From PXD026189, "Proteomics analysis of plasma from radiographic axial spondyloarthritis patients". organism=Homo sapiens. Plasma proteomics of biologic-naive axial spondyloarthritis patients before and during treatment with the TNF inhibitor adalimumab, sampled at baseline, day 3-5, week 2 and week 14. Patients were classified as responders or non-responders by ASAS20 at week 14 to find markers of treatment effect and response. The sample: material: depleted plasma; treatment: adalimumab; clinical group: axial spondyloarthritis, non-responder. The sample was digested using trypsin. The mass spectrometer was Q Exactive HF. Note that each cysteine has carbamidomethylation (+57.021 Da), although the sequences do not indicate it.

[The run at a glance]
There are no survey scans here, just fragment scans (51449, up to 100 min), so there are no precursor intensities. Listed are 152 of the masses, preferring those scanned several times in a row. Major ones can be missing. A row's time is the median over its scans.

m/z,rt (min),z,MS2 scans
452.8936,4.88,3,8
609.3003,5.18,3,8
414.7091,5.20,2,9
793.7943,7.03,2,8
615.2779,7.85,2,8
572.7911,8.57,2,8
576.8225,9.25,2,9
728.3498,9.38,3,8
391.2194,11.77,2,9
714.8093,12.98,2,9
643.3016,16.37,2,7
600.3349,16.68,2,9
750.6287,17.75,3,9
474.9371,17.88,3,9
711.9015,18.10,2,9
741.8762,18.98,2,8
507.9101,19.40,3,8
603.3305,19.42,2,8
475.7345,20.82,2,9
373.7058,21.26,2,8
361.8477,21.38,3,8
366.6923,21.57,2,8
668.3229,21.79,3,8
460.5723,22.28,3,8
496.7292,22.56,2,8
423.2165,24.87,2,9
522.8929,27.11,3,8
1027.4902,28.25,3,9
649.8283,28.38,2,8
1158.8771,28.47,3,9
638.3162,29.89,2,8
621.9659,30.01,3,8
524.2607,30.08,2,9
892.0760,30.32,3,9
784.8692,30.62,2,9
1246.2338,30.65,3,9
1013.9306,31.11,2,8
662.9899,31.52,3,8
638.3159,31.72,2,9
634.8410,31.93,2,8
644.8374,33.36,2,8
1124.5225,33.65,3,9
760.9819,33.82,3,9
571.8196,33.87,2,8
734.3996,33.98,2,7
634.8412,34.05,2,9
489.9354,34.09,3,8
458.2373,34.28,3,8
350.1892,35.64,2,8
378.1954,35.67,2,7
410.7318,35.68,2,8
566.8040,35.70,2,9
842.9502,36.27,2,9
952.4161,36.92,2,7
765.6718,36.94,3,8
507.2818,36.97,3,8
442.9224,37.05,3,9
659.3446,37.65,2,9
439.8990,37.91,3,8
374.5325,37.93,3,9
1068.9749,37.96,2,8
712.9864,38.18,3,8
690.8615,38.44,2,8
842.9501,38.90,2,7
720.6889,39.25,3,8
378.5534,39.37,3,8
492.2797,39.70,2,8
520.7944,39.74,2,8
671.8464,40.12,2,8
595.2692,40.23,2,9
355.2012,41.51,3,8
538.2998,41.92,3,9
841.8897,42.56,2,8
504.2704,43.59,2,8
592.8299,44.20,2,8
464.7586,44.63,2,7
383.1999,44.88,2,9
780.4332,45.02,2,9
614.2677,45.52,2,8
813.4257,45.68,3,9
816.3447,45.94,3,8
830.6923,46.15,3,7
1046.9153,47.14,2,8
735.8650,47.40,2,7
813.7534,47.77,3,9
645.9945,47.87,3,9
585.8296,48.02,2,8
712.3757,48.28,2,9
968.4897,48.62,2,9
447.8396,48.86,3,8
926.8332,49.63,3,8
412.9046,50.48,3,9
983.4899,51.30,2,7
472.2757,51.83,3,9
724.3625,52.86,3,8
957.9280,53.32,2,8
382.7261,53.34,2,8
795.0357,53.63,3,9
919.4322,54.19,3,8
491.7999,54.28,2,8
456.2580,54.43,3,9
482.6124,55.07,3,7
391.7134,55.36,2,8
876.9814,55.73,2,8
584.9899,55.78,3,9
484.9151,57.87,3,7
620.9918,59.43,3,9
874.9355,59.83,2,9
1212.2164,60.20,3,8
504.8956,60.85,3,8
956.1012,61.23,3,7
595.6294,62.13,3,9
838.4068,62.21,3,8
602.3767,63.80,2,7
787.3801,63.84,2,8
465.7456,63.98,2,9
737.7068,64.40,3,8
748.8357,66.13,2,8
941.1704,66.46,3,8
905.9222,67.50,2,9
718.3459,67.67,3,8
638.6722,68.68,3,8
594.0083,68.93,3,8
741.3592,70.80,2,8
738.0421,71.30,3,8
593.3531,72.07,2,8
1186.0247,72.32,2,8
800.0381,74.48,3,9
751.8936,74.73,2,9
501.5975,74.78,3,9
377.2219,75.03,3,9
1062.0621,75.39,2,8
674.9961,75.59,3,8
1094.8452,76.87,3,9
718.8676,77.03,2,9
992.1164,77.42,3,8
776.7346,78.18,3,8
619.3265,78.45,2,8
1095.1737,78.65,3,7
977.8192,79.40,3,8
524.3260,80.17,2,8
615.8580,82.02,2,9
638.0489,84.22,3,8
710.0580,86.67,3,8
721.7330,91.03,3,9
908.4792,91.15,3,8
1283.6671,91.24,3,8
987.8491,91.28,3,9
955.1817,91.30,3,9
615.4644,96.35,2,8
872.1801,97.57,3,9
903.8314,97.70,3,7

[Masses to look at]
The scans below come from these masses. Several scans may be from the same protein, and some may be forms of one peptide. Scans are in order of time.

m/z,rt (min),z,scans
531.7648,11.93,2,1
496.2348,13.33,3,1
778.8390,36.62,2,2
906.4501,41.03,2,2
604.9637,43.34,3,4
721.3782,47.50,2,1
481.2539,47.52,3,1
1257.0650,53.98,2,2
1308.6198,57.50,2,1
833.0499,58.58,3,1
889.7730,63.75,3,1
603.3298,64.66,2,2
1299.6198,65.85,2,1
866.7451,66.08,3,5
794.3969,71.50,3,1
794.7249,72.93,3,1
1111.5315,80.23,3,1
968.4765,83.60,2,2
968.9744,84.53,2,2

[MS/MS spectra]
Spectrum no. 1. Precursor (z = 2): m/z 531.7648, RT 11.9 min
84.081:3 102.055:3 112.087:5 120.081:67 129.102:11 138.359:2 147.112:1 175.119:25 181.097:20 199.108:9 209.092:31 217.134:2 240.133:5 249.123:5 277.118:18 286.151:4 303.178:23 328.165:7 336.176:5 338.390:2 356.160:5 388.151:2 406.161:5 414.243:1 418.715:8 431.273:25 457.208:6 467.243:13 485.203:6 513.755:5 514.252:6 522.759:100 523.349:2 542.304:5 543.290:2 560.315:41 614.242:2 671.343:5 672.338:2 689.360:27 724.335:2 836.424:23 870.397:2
Fragment assignments: 522.759 (parent-H2O++) | 120.081 (Imm-F) | 560.315 (y4) | 209.092 (b2-H2O) | 689.360 (y5) | 175.119 (y1) | 431.273 (y3) | 836.424 (y6) | 303.178 (y2) | 277.118 (int. FE) | 467.243 (y7++) | 199.108 (a2) | 418.715 (y6++) | 485.203 (b4-H2O) | 406.161 (int. FEE) | 542.304 (y4-H2O) | 336.176 (y5-H2O++) | 112.087 (Imm-R-NH3) | 671.343 (y5-H2O) | 249.123 (int. FE-CO) | 356.160 (b3-H2O) | 286.151 (y2-NH3) | 102.055 (a1) | 84.081 (Imm-K-NH3) | 543.290 (y4-NH3) | 672.338 (y5-NH3) | 388.151 (int. FEE-H2O) | 614.242 (b5-H2O) | 870.397 (b7-H2O) | 414.243 (y3-NH3)
Match: EPFEEKQR
Confidence: very high, 99%
From: Complement C1s subcomponent (C1S, P09871)

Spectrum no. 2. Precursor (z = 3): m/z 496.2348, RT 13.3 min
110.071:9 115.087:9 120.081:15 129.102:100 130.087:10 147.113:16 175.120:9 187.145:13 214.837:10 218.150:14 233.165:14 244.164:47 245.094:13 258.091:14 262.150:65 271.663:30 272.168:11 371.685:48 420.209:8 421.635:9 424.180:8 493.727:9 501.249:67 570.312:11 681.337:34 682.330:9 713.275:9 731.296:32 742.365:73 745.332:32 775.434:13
Fragment assignments: 129.102 (y1-H2O) | 742.365 (b6) | 501.249 (y4) | 371.685 (b6++) | 244.164 (y2) | 681.337 (y6-CH4SO) | 745.332 (y6) | 147.113 (y1) | 258.091 (int. PC) | 245.094 (int. PM[Oxidation]) | 570.312 (b4) | 130.087 (y1-NH3) | 110.071 (Imm-H) | 493.727 (b8++) | 420.209 (b7++)
Match: LRYHGDPM[Oxidation]PCPK
Confidence: very high, 99%
From: Complement C1s subcomponent (C1S, P09871)

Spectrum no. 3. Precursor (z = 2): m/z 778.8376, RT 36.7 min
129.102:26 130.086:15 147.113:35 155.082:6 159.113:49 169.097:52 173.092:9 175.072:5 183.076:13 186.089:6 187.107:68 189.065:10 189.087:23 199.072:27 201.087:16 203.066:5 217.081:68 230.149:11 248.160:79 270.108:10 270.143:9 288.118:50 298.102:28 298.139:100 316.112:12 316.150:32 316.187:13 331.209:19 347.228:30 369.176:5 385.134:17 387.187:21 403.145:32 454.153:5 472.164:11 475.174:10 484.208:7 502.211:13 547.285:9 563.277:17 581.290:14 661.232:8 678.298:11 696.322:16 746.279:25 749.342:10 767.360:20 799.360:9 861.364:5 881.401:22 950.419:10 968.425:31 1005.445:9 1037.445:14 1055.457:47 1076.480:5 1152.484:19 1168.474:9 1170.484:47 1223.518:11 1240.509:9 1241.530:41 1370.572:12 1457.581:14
Fragment assignments: 187.107 (b2) | 169.097 (b2-H2O) | 159.113 (a2) | 147.113 (y1) | 129.102 (y1-H2O) | 130.086 (y1-NH3) | 1457.581 (y12) | 1370.572 (y11) | 1223.518 (y10)
Match: VSFDDCFESIH[Oxidation]GK
Confidence: very low, 30%
From: Regulator of G-protein signaling 22 (RGS22, Q8NE09), if the peptide is right

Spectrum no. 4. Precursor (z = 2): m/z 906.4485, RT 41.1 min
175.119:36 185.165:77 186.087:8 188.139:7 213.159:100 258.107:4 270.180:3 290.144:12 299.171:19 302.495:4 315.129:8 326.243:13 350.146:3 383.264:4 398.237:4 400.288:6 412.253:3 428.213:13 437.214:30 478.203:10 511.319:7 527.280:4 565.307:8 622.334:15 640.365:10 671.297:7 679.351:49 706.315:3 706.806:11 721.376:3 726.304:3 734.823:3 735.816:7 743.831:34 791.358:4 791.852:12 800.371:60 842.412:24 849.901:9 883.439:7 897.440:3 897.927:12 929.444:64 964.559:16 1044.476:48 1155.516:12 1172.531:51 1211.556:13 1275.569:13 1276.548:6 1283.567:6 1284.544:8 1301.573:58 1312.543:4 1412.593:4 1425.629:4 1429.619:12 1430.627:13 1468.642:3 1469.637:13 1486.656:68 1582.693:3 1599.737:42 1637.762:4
Fragment assignments: 213.159 (b2) | 185.165 (a2) | 1486.656 (y13) | 929.444 (y8) | 800.371 (y14++) | 1301.573 (y11) | 1172.531 (y10) | 679.351 (y6) | 1044.476 (y9) | 1599.737 (y14) | 175.119 (y1) | 743.831 (y13++) | 437.214 (y3) | 842.412 (y7) | 299.171 (int. LGQ) | 622.334 (y5) | 1469.637 (y13-NH3) | 1430.627 (y12 isotope) | 326.243 (b3) | 428.213 (int. LGQE) | 897.927 (parent-NH3++) | 791.852 (y14-NH3++) | 290.144 (y2) | 1429.619 (y12) | 706.806 (y12-NH3++) | 640.365 (b6) | 849.901 (y15++) | 565.307 (y4) | 186.087 (int. GQ) | 315.129 (int. GQE) | 1284.544 (y11-NH3) | 511.319 (b5) | 1283.567 (y11-H2O) | 398.237 (int. VLGQ) | 383.264 (b4) | 258.107 (int. QE) | 1412.593 (y12-NH3) | 791.358 (y14-H2O++) | 1637.762 (b15) | 897.440 (parent-H2O++) | 706.315 (y12-H2O++) | 270.180 (int. VLG) | 734.823 (y13-H2O++) | 1468.642 (y13-H2O)
Match: IVLGQEQDSYGGKFDR
Confidence: very high, 99%
From: Serum amyloid P-component (APCS, P02743)

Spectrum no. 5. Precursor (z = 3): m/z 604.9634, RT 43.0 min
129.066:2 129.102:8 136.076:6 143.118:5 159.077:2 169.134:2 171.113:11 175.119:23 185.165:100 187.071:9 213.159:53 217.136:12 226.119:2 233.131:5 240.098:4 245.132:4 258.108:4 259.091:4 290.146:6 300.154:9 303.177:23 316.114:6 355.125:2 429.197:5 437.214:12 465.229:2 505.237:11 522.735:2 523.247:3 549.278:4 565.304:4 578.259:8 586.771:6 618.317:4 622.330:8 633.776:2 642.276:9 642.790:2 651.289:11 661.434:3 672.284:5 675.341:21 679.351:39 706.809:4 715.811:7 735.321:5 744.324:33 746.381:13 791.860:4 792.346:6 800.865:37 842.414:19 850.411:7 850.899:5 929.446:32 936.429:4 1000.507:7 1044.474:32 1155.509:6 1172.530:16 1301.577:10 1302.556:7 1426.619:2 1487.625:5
Compared with scan 4, this peptide measures about 0.99 Da heavier. Shared peaks include scan 4's y4, y5, y6, y7, y8, y9, y10 and y11. Shifted by that mass, divided by the ion's charge: that scan's y13 to 1487.625, y13++ to 744.324, y14++ to 800.865.
Fragment assignments: 185.165 (a2) | 213.159 (b2) | 679.351 (y6) | 800.865 (y14++) | 744.324 (y13++) | 1044.474 (y9) | 929.446 (y8) | 175.119 (y1) | 842.414 (y7) | 1172.530 (y10) | 437.214 (y3) | 651.289 (y11++) | 171.113 (int. LG) | 1301.577 (y11) | 300.154 (int. LGQ[Deamidated]) | 187.071 (int. GQ[Deamidated]) | 622.330 (y5) | 578.259 (y10-NH3++) | 715.811 (y12++) | 792.346 (y14-NH3++) | 316.114 (int. GQ[Deamidated]E) | 1155.509 (y10-NH3) | 586.771 (y10++) | 136.076 (Imm-Y) | 290.146 (y2) | 1487.625 (y13) | 429.197 (int. LGQ[Deamidated]E) | 143.118 (int. LG-CO) | 735.321 (y13-H2O++) | 791.860 (y14-H2O++) | 240.098 (int. EQ-H2O) | 258.108 (int. EQ) | 565.304 (y4) | 706.809 (y12-H2O++) | 259.091 (int. Q[Deamidated]E) | 465.229 (y8++) | 159.077 (int. GQ[Deamidated]-CO) | 522.735 (y9++)
Match: IVLGQ[Deamidated]EQDSYGGKFDR
Confidence: very high, 99%
From: Serum amyloid P-component (APCS, P02743)

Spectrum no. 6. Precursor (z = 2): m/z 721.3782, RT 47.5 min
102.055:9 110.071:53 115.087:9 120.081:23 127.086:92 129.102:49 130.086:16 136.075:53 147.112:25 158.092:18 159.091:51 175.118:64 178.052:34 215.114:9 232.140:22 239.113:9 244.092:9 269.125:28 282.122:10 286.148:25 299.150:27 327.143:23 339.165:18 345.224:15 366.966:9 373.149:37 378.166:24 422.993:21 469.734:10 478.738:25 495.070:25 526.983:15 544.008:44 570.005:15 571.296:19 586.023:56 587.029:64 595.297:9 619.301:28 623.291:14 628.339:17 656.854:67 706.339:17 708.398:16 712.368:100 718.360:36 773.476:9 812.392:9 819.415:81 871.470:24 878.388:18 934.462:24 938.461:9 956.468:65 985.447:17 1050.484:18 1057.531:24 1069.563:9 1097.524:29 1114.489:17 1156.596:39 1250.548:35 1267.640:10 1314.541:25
Fragment assignments: 712.368 (parent-H2O++) | 656.854 (y11++) | 175.118 (y1) | 136.075 (Imm-Y) | 1156.596 (y10) | 1097.524 (b9) | 269.125 (b2-NH3) | 286.148 (b2) | 934.462 (b8) | 871.470 (y7) | 1057.531 (y9) | 232.140 (y2) | 158.092 (y1-NH3) | 708.398 (y6) | 345.224 (y3) | 1267.640 (b11) | 215.114 (y2-NH3) | 102.055 (a1)
Match: ERVGEYSLYIGR
Confidence: very high, 99%
From: Serum amyloid P-component (APCS, P02743)

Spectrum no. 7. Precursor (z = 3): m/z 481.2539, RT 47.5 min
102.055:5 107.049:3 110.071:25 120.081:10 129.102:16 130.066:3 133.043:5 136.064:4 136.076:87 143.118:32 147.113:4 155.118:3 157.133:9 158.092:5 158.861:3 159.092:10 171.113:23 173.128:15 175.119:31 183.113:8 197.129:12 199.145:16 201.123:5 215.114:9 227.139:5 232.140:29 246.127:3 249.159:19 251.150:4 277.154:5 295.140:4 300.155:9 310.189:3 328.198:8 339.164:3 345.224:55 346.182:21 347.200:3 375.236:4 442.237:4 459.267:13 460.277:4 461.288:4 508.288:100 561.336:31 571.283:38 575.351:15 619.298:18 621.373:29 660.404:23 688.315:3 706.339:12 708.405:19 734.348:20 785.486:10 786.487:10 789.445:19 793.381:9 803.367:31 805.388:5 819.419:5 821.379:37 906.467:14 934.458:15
The same neutral mass as scan 6, at another charge and at about the same time. Shared peaks include scan 6's b8, y1, y2, y3 and y6.
Fragment assignments: 508.288 (y4) | 136.076 (Imm-Y) | 345.224 (y3) | 571.283 (b5) | 821.379 (b7) | 143.118 (int. IG-CO) | 175.119 (y1) | 803.367 (b7-H2O) | 232.140 (y2) | 621.373 (y5) | 171.113 (int. IG) | 734.348 (b6) | 249.159 (int. LY-CO) | 708.405 (y6) | 934.458 (b8) | 173.128 (int. SL-CO) | 906.467 (a8) | 215.114 (y2-NH3) | 793.381 (a7) | 328.198 (y3-NH3) | 183.113 (int. SL-H2O) | 102.055 (a1) | 201.123 (int. SL) | 277.154 (int. LY) | 158.092 (y1-NH3) | 442.237 (b4)
Match: ERVGEYSLYIGR
Confidence: very high, 99%
From: Serum amyloid P-component (APCS, P02743)
Probably mixed in: EGWIHTVCINGR, charge 3, m/z 481.24; its peaks: 346.182 (y3) | 459.267 (y4) | 619.298 (y5) | 819.419 (y7)

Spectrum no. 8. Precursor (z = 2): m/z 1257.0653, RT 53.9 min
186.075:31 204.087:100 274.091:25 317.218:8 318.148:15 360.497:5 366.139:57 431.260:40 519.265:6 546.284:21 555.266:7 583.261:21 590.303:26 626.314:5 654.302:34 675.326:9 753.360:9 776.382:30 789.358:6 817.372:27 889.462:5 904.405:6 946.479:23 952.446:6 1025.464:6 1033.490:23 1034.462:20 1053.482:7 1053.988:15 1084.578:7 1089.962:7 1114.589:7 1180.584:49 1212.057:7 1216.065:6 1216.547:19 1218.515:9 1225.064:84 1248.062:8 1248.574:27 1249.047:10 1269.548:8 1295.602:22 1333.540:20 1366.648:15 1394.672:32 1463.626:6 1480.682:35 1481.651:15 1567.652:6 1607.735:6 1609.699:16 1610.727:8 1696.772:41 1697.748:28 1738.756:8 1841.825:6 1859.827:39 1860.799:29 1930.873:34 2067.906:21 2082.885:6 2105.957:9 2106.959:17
Fragment assignments: 1225.064 (parent-CH4SO++) | 1180.584 (y11) | 1696.772 (y16) | 431.260 (y4) | 1859.827 (y17) | 1480.682 (y14) | 654.302 (b6) | 1930.873 (y18) | 776.382 (y7) | 1248.574 (parent-NH3++) | 817.372 (b7) | 590.303 (b6-CH4SO) | 946.479 (y9) | 1295.602 (y12) | 546.284 (y5) | 583.261 (b5) | 2067.906 (y19) | 1333.540 (b12) | 1034.462 (y19++) | 318.148 (b3) | 1366.648 (y13) | 675.326 (y6) | 1218.515 (b11) | 1269.548 (b12-CH4SO) | 1248.062 (parent-H2O++) | 317.218 (y3) | 555.266 (a5) | 1089.962 (b20-H2O++) | 2082.885 (b19) | 1841.825 (y17-H2O) | 904.405 (b8) | 1567.652 (b14) | 519.265 (b5-CH4SO) | 1025.464 (y19-H2O++) | 889.462 (y8)
Match: M[Oxidation]GIQHAYSENADFSGLTEDNGLK
Confidence: very high, 99%
From: Thyroxine-binding globulin (SERPINA7, P05543)

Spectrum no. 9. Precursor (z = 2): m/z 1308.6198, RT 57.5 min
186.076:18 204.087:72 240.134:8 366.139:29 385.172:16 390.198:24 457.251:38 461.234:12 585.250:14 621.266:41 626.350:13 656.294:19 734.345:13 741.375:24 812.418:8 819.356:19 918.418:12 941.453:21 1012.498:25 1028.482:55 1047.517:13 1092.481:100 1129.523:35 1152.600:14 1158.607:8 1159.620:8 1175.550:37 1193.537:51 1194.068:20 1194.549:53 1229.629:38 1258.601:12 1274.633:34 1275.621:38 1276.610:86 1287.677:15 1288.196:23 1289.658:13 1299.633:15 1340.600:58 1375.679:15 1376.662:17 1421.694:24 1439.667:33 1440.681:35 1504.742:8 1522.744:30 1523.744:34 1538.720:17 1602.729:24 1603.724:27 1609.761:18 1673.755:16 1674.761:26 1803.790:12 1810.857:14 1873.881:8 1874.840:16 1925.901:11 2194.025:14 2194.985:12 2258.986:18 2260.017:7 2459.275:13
Fragment assignments: 1092.481 (y10) | 1340.600 (y12) | 1028.482 (y10-CH4SO) | 1194.549 (y11 isotope) | 1193.537 (y11) | 621.266 (y6) | 1175.550 (b11) | 1440.681 (y13 isotope) | 1129.523 (y21++) | 1523.744 (b14 isotope) | 1274.633 (b12) | 1439.667 (y13) | 1522.744 (b14) | 1603.724 (y14 isotope) | 1674.761 (y15 isotope) | 1012.498 (b10) | 741.375 (b7) | 1421.694 (b13) | 390.198 (y4) | 1602.729 (y14) | 941.453 (b9) | 1609.761 (y15-CH4SO) | 1538.720 (y14-CH4SO) | 385.172 (int. PTAD) | 1673.755 (y15) | 2194.025 (y21-CH4SO) | 585.250 (int. PTADAE) | 626.350 (b6) | 734.345 (y7) | 461.234 (y5) | 812.418 (b8) | 1504.742 (b14-H2O) | 1873.881 (y17)
Match: VEKPTADAEAYVFTPNM[Oxidation]ICAGGEK selected as M+2
Confidence: high, 95%
From: Complement C1s subcomponent (C1S, P09871)

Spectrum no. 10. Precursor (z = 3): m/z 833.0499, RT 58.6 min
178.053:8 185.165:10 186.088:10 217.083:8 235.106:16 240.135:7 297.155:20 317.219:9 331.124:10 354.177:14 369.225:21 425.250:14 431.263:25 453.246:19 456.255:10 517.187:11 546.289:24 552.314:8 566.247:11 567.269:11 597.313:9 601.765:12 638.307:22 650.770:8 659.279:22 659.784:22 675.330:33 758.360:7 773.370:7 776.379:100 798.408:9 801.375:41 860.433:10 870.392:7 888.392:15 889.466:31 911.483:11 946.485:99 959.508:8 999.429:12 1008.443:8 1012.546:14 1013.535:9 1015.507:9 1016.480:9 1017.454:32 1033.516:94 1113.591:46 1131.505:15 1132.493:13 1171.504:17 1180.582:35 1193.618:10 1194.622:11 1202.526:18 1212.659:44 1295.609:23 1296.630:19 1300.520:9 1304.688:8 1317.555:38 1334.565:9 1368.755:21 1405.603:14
Relative to scan 8, this peptide measures about 15.99 Da lighter. The peaks in common include scan 8's y4, y5, y6, y7, y8, y9, y11 and y12. Shifted by that mass: scan 8's b5 to 567.269, b6 to 638.307, b7 to 801.375, b11 to 1202.526, b12 to 1317.555.
Fragment assignments: 776.379 (y7) | 946.485 (y9) | 1033.516 (y10) | 801.375 (b7) | 1317.555 (b12) | 1180.582 (y11) | 675.330 (y6) | 1017.454 (b9) | 889.466 (y8) | 431.263 (y4) | 546.289 (y5) | 1295.609 (y12) | 638.307 (b6) | 659.784 (b12++ isotope) | 659.279 (b12++) | 1202.526 (b11) | 235.106 (int. AY) | 888.392 (b8) | 1131.505 (b10) | 601.765 (b11++) | 999.429 (b9-H2O) | 566.247 (b10++) | 567.269 (b5) | 186.088 (int. NA) | 331.124 (int. SEN) | 1016.480 (y10-NH3) | 317.219 (y3) | 1015.507 (y10-H2O) | 1300.520 (b12-NH3) | 217.083 (int. SE) | 650.770 (b12-NH3++) | 758.360 (y7-H2O) | 870.392 (b8-H2O)
Match: MGIQHAYSENADFSGLTEDNGLK
Confidence: very high, 99%
From: Thyroxine-binding globulin (SERPINA7, P05543)

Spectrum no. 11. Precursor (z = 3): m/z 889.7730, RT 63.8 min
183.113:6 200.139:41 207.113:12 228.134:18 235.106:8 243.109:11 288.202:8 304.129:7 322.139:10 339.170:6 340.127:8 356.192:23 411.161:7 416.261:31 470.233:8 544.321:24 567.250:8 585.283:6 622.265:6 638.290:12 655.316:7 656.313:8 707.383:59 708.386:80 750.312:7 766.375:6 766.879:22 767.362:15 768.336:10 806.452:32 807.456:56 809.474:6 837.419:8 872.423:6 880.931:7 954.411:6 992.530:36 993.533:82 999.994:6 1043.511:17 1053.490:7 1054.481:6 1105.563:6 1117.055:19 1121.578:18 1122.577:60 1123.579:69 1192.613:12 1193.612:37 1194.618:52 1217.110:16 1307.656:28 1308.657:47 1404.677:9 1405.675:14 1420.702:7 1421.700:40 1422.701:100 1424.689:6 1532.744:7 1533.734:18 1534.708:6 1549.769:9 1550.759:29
Fragment assignments: 1117.055 (y18++) | 1043.511 (y17++) | 1217.110 (y20++) | 207.113 (a2) | 322.139 (b3) | 235.106 (b2) | 304.129 (b3-H2O) | 999.994 (y16++)
Match: AYSLFSYNTQGRDN[Deamidated]ELLVYKER
Confidence: very low, 20%
Competing matches: AYSLFSYNTQ[Deamidated]GRDNELLVYKER (very low, 20%); AYSLFSYN[Deamidated]TQGRDNELLVYKER (very low, 15%)
Too few site-determining ions to place the modification firmly.
From: Serum amyloid P-component (APCS, P02743), if the peptide is right

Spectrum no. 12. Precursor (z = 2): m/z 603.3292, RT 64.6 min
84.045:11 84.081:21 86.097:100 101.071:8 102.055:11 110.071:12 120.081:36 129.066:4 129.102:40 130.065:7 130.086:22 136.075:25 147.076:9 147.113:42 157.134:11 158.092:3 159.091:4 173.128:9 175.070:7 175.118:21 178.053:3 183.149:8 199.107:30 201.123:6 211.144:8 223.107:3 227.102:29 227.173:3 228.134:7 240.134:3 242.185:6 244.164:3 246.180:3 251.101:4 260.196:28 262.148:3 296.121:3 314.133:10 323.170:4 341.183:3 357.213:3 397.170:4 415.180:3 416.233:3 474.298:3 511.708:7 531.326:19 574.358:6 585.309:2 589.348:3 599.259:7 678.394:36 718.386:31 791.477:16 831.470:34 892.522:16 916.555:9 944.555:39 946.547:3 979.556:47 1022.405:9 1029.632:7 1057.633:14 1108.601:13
Fragment assignments: 86.097 (Imm-L/I) | 979.556 (y9) | 678.394 (y6) | 120.081 (Imm-F) | 199.107 (a2) | 227.102 (b2) | 175.118 (y1) | 531.326 (y5) | 892.522 (y8) | 791.477 (y7) | 1108.601 (y10) | 84.045 (Imm-E-H2O) | 102.055 (Imm-E) | 314.133 (b3) | 397.170 (b4-H2O) | 357.213 (int. GSVI) | 415.180 (b4) | 296.121 (b3-H2O) | 158.092 (y1-NH3) | 474.298 (y4)
Match: PESTLFGSVIR
Confidence: very high, 99%
From: Complement C1s subcomponent (C1S, P09871)

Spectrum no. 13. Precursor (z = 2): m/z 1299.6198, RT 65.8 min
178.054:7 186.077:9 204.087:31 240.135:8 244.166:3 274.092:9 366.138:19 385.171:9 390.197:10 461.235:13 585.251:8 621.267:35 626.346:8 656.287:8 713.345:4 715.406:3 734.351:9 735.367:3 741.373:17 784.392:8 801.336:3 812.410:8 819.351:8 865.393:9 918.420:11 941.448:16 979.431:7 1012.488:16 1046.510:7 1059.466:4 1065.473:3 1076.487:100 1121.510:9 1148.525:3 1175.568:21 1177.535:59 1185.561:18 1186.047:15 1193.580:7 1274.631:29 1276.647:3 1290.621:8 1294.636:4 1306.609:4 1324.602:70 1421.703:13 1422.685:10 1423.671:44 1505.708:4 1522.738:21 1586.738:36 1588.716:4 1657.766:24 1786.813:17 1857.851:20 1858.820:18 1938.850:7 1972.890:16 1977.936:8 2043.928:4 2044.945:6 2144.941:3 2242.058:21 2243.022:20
Fragment assignments: 1076.487 (y10) | 1324.602 (y12) | 1177.535 (y11) | 1423.671 (y13) | 1586.738 (y14) | 621.267 (y6) | 1274.631 (b12) | 1657.766 (y15) | 1522.738 (b14) | 1175.568 (b11) | 1857.851 (y17) | 1185.561 (y22++) | 741.373 (b7) | 1786.813 (y16) | 1012.488 (b10) | 1972.890 (y18) | 941.448 (b9) | 1421.703 (b13) | 461.235 (y5) | 390.197 (y4) | 1121.510 (y21++) | 385.171 (int. PTAD) | 865.393 (y8) | 734.351 (y7) | 626.346 (b6) | 585.251 (int. PTADAE) | 1290.621 (parent-H2O++) | 812.410 (b8) | 1977.936 (b18) | 979.431 (y9) | 2044.945 (y19 isotope) | 2043.928 (y19) | 1059.466 (y10-NH3) | 1306.609 (y12-H2O) | 1505.708 (b14-NH3) | 2144.941 (y20)
Match: VEKPTADAEAYVFTPNMICAGGEK
Confidence: very high, 99%
From: Complement C1s subcomponent (C1S, P09871)

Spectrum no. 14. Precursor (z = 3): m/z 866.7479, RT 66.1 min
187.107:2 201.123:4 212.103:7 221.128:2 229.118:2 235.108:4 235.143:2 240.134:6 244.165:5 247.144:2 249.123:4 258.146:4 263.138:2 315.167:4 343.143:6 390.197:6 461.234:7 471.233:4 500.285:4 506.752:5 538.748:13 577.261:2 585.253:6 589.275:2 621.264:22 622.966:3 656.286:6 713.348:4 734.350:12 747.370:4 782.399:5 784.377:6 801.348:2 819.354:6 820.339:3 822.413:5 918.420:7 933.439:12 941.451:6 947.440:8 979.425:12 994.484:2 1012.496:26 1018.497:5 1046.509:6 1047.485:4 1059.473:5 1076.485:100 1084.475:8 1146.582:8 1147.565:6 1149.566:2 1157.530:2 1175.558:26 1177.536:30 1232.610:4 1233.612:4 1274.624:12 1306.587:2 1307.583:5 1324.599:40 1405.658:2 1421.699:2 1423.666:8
Same neutral mass as scan 13, at another charge and at about the same time. The peaks in common include scan 13's y5, y6, y7, y9, y10, y11, y12 and y13.
Fragment assignments: 1076.485 (y10) | 1324.599 (y12) | 1177.536 (y11) | 1175.558 (b11) | 1012.496 (b10) | 621.264 (y6) | 538.748 (y10++) | 734.350 (y7) | 1274.624 (b12) | 979.425 (y9) | 1423.666 (y13) | 461.234 (y5) | 212.103 (int. PN) | 941.451 (b9) | 585.253 (int. PTADAE) | 390.197 (y4) | 343.143 (int. PNM) | 1147.565 (a11) | 1059.473 (y10-NH3) | 1307.583 (y12-NH3) | 506.752 (b10++) | 249.123 (int. FT) | 235.108 (int. AY) | 471.233 (b9++) | 258.146 (y2-H2O) | 201.123 (a2) | 315.167 (y3-H2O) | 229.118 (b2) | 994.484 (b10-H2O) | 1306.587 (y12-H2O) | 221.128 (int. FT-CO) | 1421.699 (b13) | 589.275 (y11++) | 1157.530 (b11-H2O) | 263.138 (int. YV) | 235.143 (int. YV-CO) | 1405.658 (y13-H2O) | 247.144 (int. VF)
Match: VEKPTADAEAYVFTPNMICAGGEK
Confidence: very high, 99%
From: Complement C1s subcomponent (C1S, P09871)

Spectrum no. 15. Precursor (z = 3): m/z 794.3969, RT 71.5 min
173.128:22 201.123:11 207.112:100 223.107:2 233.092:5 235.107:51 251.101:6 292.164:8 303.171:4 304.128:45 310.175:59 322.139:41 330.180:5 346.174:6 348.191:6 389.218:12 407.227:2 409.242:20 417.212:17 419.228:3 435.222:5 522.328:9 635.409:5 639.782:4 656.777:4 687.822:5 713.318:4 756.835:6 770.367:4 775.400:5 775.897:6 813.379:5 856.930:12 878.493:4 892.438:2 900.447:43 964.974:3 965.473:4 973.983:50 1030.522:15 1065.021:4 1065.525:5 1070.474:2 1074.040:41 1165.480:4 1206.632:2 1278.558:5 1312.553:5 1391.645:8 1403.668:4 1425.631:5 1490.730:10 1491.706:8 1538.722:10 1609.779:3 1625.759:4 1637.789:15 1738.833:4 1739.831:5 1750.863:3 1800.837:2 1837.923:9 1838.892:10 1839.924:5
Fragment assignments: 207.112 (a2) | 310.175 (y2) | 235.107 (b2) | 973.983 (y16++) | 304.128 (b3-H2O) | 900.447 (y15++) | 1074.040 (y18++) | 322.139 (b3) | 173.128 (int. SL-CO) | 409.242 (y3) | 417.212 (b4-H2O) | 1030.522 (y17++) | 856.930 (y14++) | 201.123 (int. SL) | 522.328 (y4) | 292.164 (y2-H2O) | 251.101 (int. YS) | 348.191 (int. SLF) | 775.897 (y13++ isotope) | 435.222 (b4) | 1065.525 (y18-NH3++) | 635.409 (y5) | 330.180 (int. SLF-H2O) | 233.092 (int. YS-H2O) | 775.400 (y13++) | 965.473 (y16-NH3++) | 878.493 (y7) | 964.974 (y16-H2O++) | 223.107 (int. YS-CO) | 407.227 (a4)
Match: AYSLFSYNTQGRDNELLVYK
Confidence: very high, 99%
From: Serum amyloid P-component (APCS, P02743)

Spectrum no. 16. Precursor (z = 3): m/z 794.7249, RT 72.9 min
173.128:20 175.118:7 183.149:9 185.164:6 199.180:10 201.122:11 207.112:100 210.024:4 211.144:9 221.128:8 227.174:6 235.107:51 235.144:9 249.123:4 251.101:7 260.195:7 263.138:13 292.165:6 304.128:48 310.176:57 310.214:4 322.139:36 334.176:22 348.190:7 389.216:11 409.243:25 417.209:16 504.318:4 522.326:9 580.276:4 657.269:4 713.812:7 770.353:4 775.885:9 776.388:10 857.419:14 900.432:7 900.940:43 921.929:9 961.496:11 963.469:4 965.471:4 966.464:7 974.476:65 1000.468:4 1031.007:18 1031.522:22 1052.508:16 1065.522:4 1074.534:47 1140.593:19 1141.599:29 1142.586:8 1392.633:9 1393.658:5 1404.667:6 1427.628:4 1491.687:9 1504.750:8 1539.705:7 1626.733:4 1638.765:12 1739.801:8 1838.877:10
Fragment assignments: 207.112 (a2) | 974.476 (y16++) | 310.176 (y2) | 235.107 (b2) | 304.128 (b3-H2O) | 1074.534 (y18++) | 900.940 (y15++) | 322.139 (b3) | 409.243 (y3) | 173.128 (int. SL-CO) | 1031.007 (y17++) | 417.209 (b4-H2O) | 857.419 (y14++) | 263.138 (int. VY) | 201.122 (int. SL) | 199.180 (int. LL-CO) | 776.388 (y13++ isotope) | 775.885 (y13++) | 522.326 (y4) | 235.144 (int. VY-CO) | 348.190 (int. SLF) | 251.101 (int. YS) | 292.165 (y2-H2O) | 227.174 (int. LL) | 965.471 (y16-H2O++) | 1065.522 (y18-H2O++) | 504.318 (y4-H2O)
Match: AYSLFSYN[Deamidated]TQGRDNELLVYK
Confidence: very low, 35%
Competing matches: AYSLFSYNTQ[Deamidated]GRDNELLVYK (very low, 30%); AYSLFSYNTQGRDN[Deamidated]ELLVYK (very low, 20%)
Too few site-determining ions to place the modification firmly.
From: Serum amyloid P-component (APCS, P02743)

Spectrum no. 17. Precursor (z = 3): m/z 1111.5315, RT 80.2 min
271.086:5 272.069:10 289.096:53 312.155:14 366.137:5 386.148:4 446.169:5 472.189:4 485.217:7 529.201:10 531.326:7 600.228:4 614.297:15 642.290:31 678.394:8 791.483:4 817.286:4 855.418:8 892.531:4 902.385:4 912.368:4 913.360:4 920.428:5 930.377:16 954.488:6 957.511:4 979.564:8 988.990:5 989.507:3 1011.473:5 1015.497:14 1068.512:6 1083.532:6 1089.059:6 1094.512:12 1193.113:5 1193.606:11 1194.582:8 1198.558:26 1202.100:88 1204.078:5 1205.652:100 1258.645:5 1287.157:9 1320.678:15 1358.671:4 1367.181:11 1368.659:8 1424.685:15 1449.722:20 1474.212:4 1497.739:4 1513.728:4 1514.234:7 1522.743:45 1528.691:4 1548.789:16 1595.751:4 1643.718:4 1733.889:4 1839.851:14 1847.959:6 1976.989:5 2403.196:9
Relative to scan 12, the neutral mass is about 2126.93 Da heavier. Shared peaks include that scan's y5, y6, y7, y8 and y9.
Fragment assignments: 1205.652 (y11) | 1202.100 (y22++) | 289.096 (b2) | 1522.743 (y28++) | 642.290 (int. PVDCGI) | 1449.722 (y13) | 1548.789 (y14) | 930.377 (b8) | 1320.678 (y12) | 1424.685 (y26++) | 312.155 (int. PVD) | 1015.497 (y28+++) | 1367.181 (y25++) | 1193.606 (y22-NH3++) | 272.069 (b2-NH3) | 1287.157 (y24++) | 2403.196 (y22) | 678.394 (y6) | 979.564 (y9) | 485.217 (b4) | 1514.234 (y28-NH3++) | 531.326 (y5) | 1847.959 (y17) | 1089.059 (y20++) | 271.086 (b2-H2O) | 446.169 (int. DCGI) | 1976.989 (y18) | 1258.645 (y23++) | 1193.113 (y22-H2O++) | 988.990 (y18++) | 1733.889 (y16) | 386.148 (b3) | 791.483 (y7) | 902.385 (a8) | 913.360 (b8-NH3) | 472.189 (int. PVDC) | 1358.671 (y25-NH3++) | 892.531 (y8) | 1513.728 (y28-H2O++) | 912.368 (b8-H2O) | 817.286 (b7) | 1474.212 (y27++)
Match: CQPVDCGIPESIENGKVEDPESTLFGSVIR
Confidence: very high, 99%
From: Complement C1s subcomponent (C1S, P09871)

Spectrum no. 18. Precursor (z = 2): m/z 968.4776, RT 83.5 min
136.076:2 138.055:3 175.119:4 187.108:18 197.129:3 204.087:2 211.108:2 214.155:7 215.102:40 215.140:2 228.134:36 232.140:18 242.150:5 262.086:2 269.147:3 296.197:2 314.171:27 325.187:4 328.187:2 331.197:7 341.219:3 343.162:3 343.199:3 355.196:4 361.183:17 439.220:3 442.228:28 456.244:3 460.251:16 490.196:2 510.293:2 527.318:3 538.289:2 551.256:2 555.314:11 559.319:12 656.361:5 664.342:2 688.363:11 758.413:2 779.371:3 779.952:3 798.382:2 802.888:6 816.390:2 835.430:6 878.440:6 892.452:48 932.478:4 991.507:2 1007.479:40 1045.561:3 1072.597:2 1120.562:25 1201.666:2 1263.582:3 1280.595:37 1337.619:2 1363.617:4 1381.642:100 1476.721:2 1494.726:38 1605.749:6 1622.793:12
Fragment assignments: 1381.642 (y12) | 892.452 (y8) | 1007.479 (y9) | 215.102 (b2) | 1494.726 (y13) | 1280.595 (y11) | 228.134 (int. VQ) | 442.228 (b4) | 314.171 (b3) | 1120.562 (y10) | 187.108 (a2) | 232.140 (y2) | 361.183 (y3) | 460.251 (y4) | 1622.793 (y14) | 559.319 (y5) | 555.314 (b5) | 688.363 (y6) | 214.155 (int. QI-CO) | 835.430 (y7) | 802.888 (y14-H2O++) | 1605.749 (y14-NH3) | 242.150 (int. QI) | 656.361 (b6) | 325.187 (int. QIT-H2O) | 175.119 (y1) | 341.219 (int. VQI) | 527.318 (a5) | 343.199 (int. QIT) | 197.129 (int. IT-H2O) | 816.390 (b7) | 328.187 (int. EVV) | 490.196 (int. TCLD) | 262.086 (int. TC) | 798.382 (b7-H2O) | 215.140 (int. IT) | 538.289 (b5-NH3)
Match: DVVQITCLDGFEVVEGR
Confidence: very high, 99%
From: Complement C1s subcomponent (C1S, P09871)

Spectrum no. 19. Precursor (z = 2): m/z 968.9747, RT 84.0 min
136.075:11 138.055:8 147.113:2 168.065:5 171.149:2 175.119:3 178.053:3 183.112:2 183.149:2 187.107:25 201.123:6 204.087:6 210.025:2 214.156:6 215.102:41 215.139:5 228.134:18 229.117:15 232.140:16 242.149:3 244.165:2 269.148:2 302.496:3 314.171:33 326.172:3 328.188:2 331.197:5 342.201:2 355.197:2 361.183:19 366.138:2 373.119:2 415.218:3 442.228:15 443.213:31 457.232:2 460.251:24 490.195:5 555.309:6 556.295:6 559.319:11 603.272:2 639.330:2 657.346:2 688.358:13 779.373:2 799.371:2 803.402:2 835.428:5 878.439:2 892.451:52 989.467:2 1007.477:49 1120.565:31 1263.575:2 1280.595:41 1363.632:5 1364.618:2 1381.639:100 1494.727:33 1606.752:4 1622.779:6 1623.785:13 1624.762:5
Relative to scan 18, the neutral mass is about 0.99 Da heavier. The peaks in common include scan 18's y6, y7, y8, y9, y10, y11, y12 and y13. Shifted by that mass: that scan's b4 to 443.213, b5 to 556.295, b6 to 657.346.
Fragment assignments: 1381.639 (y12) | 892.451 (y8) | 1007.477 (y9) | 215.102 (b2) | 1280.595 (y11) | 1494.727 (y13) | 314.171 (b3) | 1120.565 (y10) | 443.213 (b4) | 187.107 (a2) | 460.251 (y4) | 361.183 (y3) | 232.140 (y2) | 229.117 (int. VQ[Deamidated]) | 688.358 (y6) | 559.319 (y5) | 556.295 (b5) | 201.123 (int. VQ[Deamidated]-CO) | 215.139 (int. IT) | 490.195 (int. TCLD) | 1363.632 (y12-H2O) | 835.428 (y7) | 1606.752 (y14-NH3) | 175.119 (y1) | 415.218 (a4) | 1263.575 (y11-NH3) | 657.346 (b6) | 457.232 (int. EVVE) | 342.201 (int. VQ[Deamidated]I) | 1364.618 (y12-NH3) | 328.188 (int. VVQ[Deamidated]) | 989.467 (y9-H2O) | 639.330 (b6-H2O) | 799.371 (b7-H2O)
Match: DVVQ[Deamidated]ITCLDGFEVVEGR
Confidence: high, 95%
From: Complement C1s subcomponent (C1S, P09871)

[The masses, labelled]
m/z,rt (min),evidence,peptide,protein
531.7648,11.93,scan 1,EPFEEKQR,C1S
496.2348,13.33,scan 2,LRYHGDPM[Oxidation]PCPK,C1S
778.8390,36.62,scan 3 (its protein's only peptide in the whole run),VSFDDCFESIH[Oxidation]GK (only a guess),"RGS22, if the peptide is right (rests on one peptide)"
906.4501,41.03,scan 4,IVLGQEQDSYGGKFDR,APCS
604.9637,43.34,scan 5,IVLGQ[Deamidated]EQDSYGGKFDR,APCS
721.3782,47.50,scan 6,ERVGEYSLYIGR,APCS
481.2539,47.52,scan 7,ERVGEYSLYIGR,APCS
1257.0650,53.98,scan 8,M[Oxidation]GIQHAYSENADFSGLTEDNGLK,SERPINA7
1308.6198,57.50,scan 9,VEKPTADAEAYVFTPNM[Oxidation]ICAGGEK selected as M+2,C1S
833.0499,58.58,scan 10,MGIQHAYSENADFSGLTEDNGLK,SERPINA7
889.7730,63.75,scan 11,AYSLFSYNTQGRDN[Deamidated]ELLVYKER (only a guess),"APCS, if the peptide is right"
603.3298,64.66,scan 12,PESTLFGSVIR,C1S
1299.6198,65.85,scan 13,VEKPTADAEAYVFTPNMICAGGEK,C1S
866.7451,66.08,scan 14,VEKPTADAEAYVFTPNMICAGGEK,C1S
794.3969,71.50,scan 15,AYSLFSYNTQGRDNELLVYK,APCS
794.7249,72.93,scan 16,AYSLFSYN[Deamidated]TQGRDNELLVYK (site uncertain),APCS
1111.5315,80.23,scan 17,CQPVDCGIPESIENGKVEDPESTLFGSVIR,C1S
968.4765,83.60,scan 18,DVVQITCLDGFEVVEGR,C1S
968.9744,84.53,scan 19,DVVQ[Deamidated]ITCLDGFEVVEGR,C1S

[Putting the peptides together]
- Scans 1, 2, 9, 12, 13, 14, 17, 18 and 19: 6 peptides of Complement C1s subcomponent (C1S, P09871). These scans cover residues 285-296, 315-331, 354-383, 430-437 and 600-623 of its 688 residues.
- Scans 4, 5, 6, 7, 15 and 16: 3 peptides of Serum amyloid P-component (APCS, P02743). These scans cover residues 65-96 and 150-165 of its 223 residues. Scan 11 may belong here too.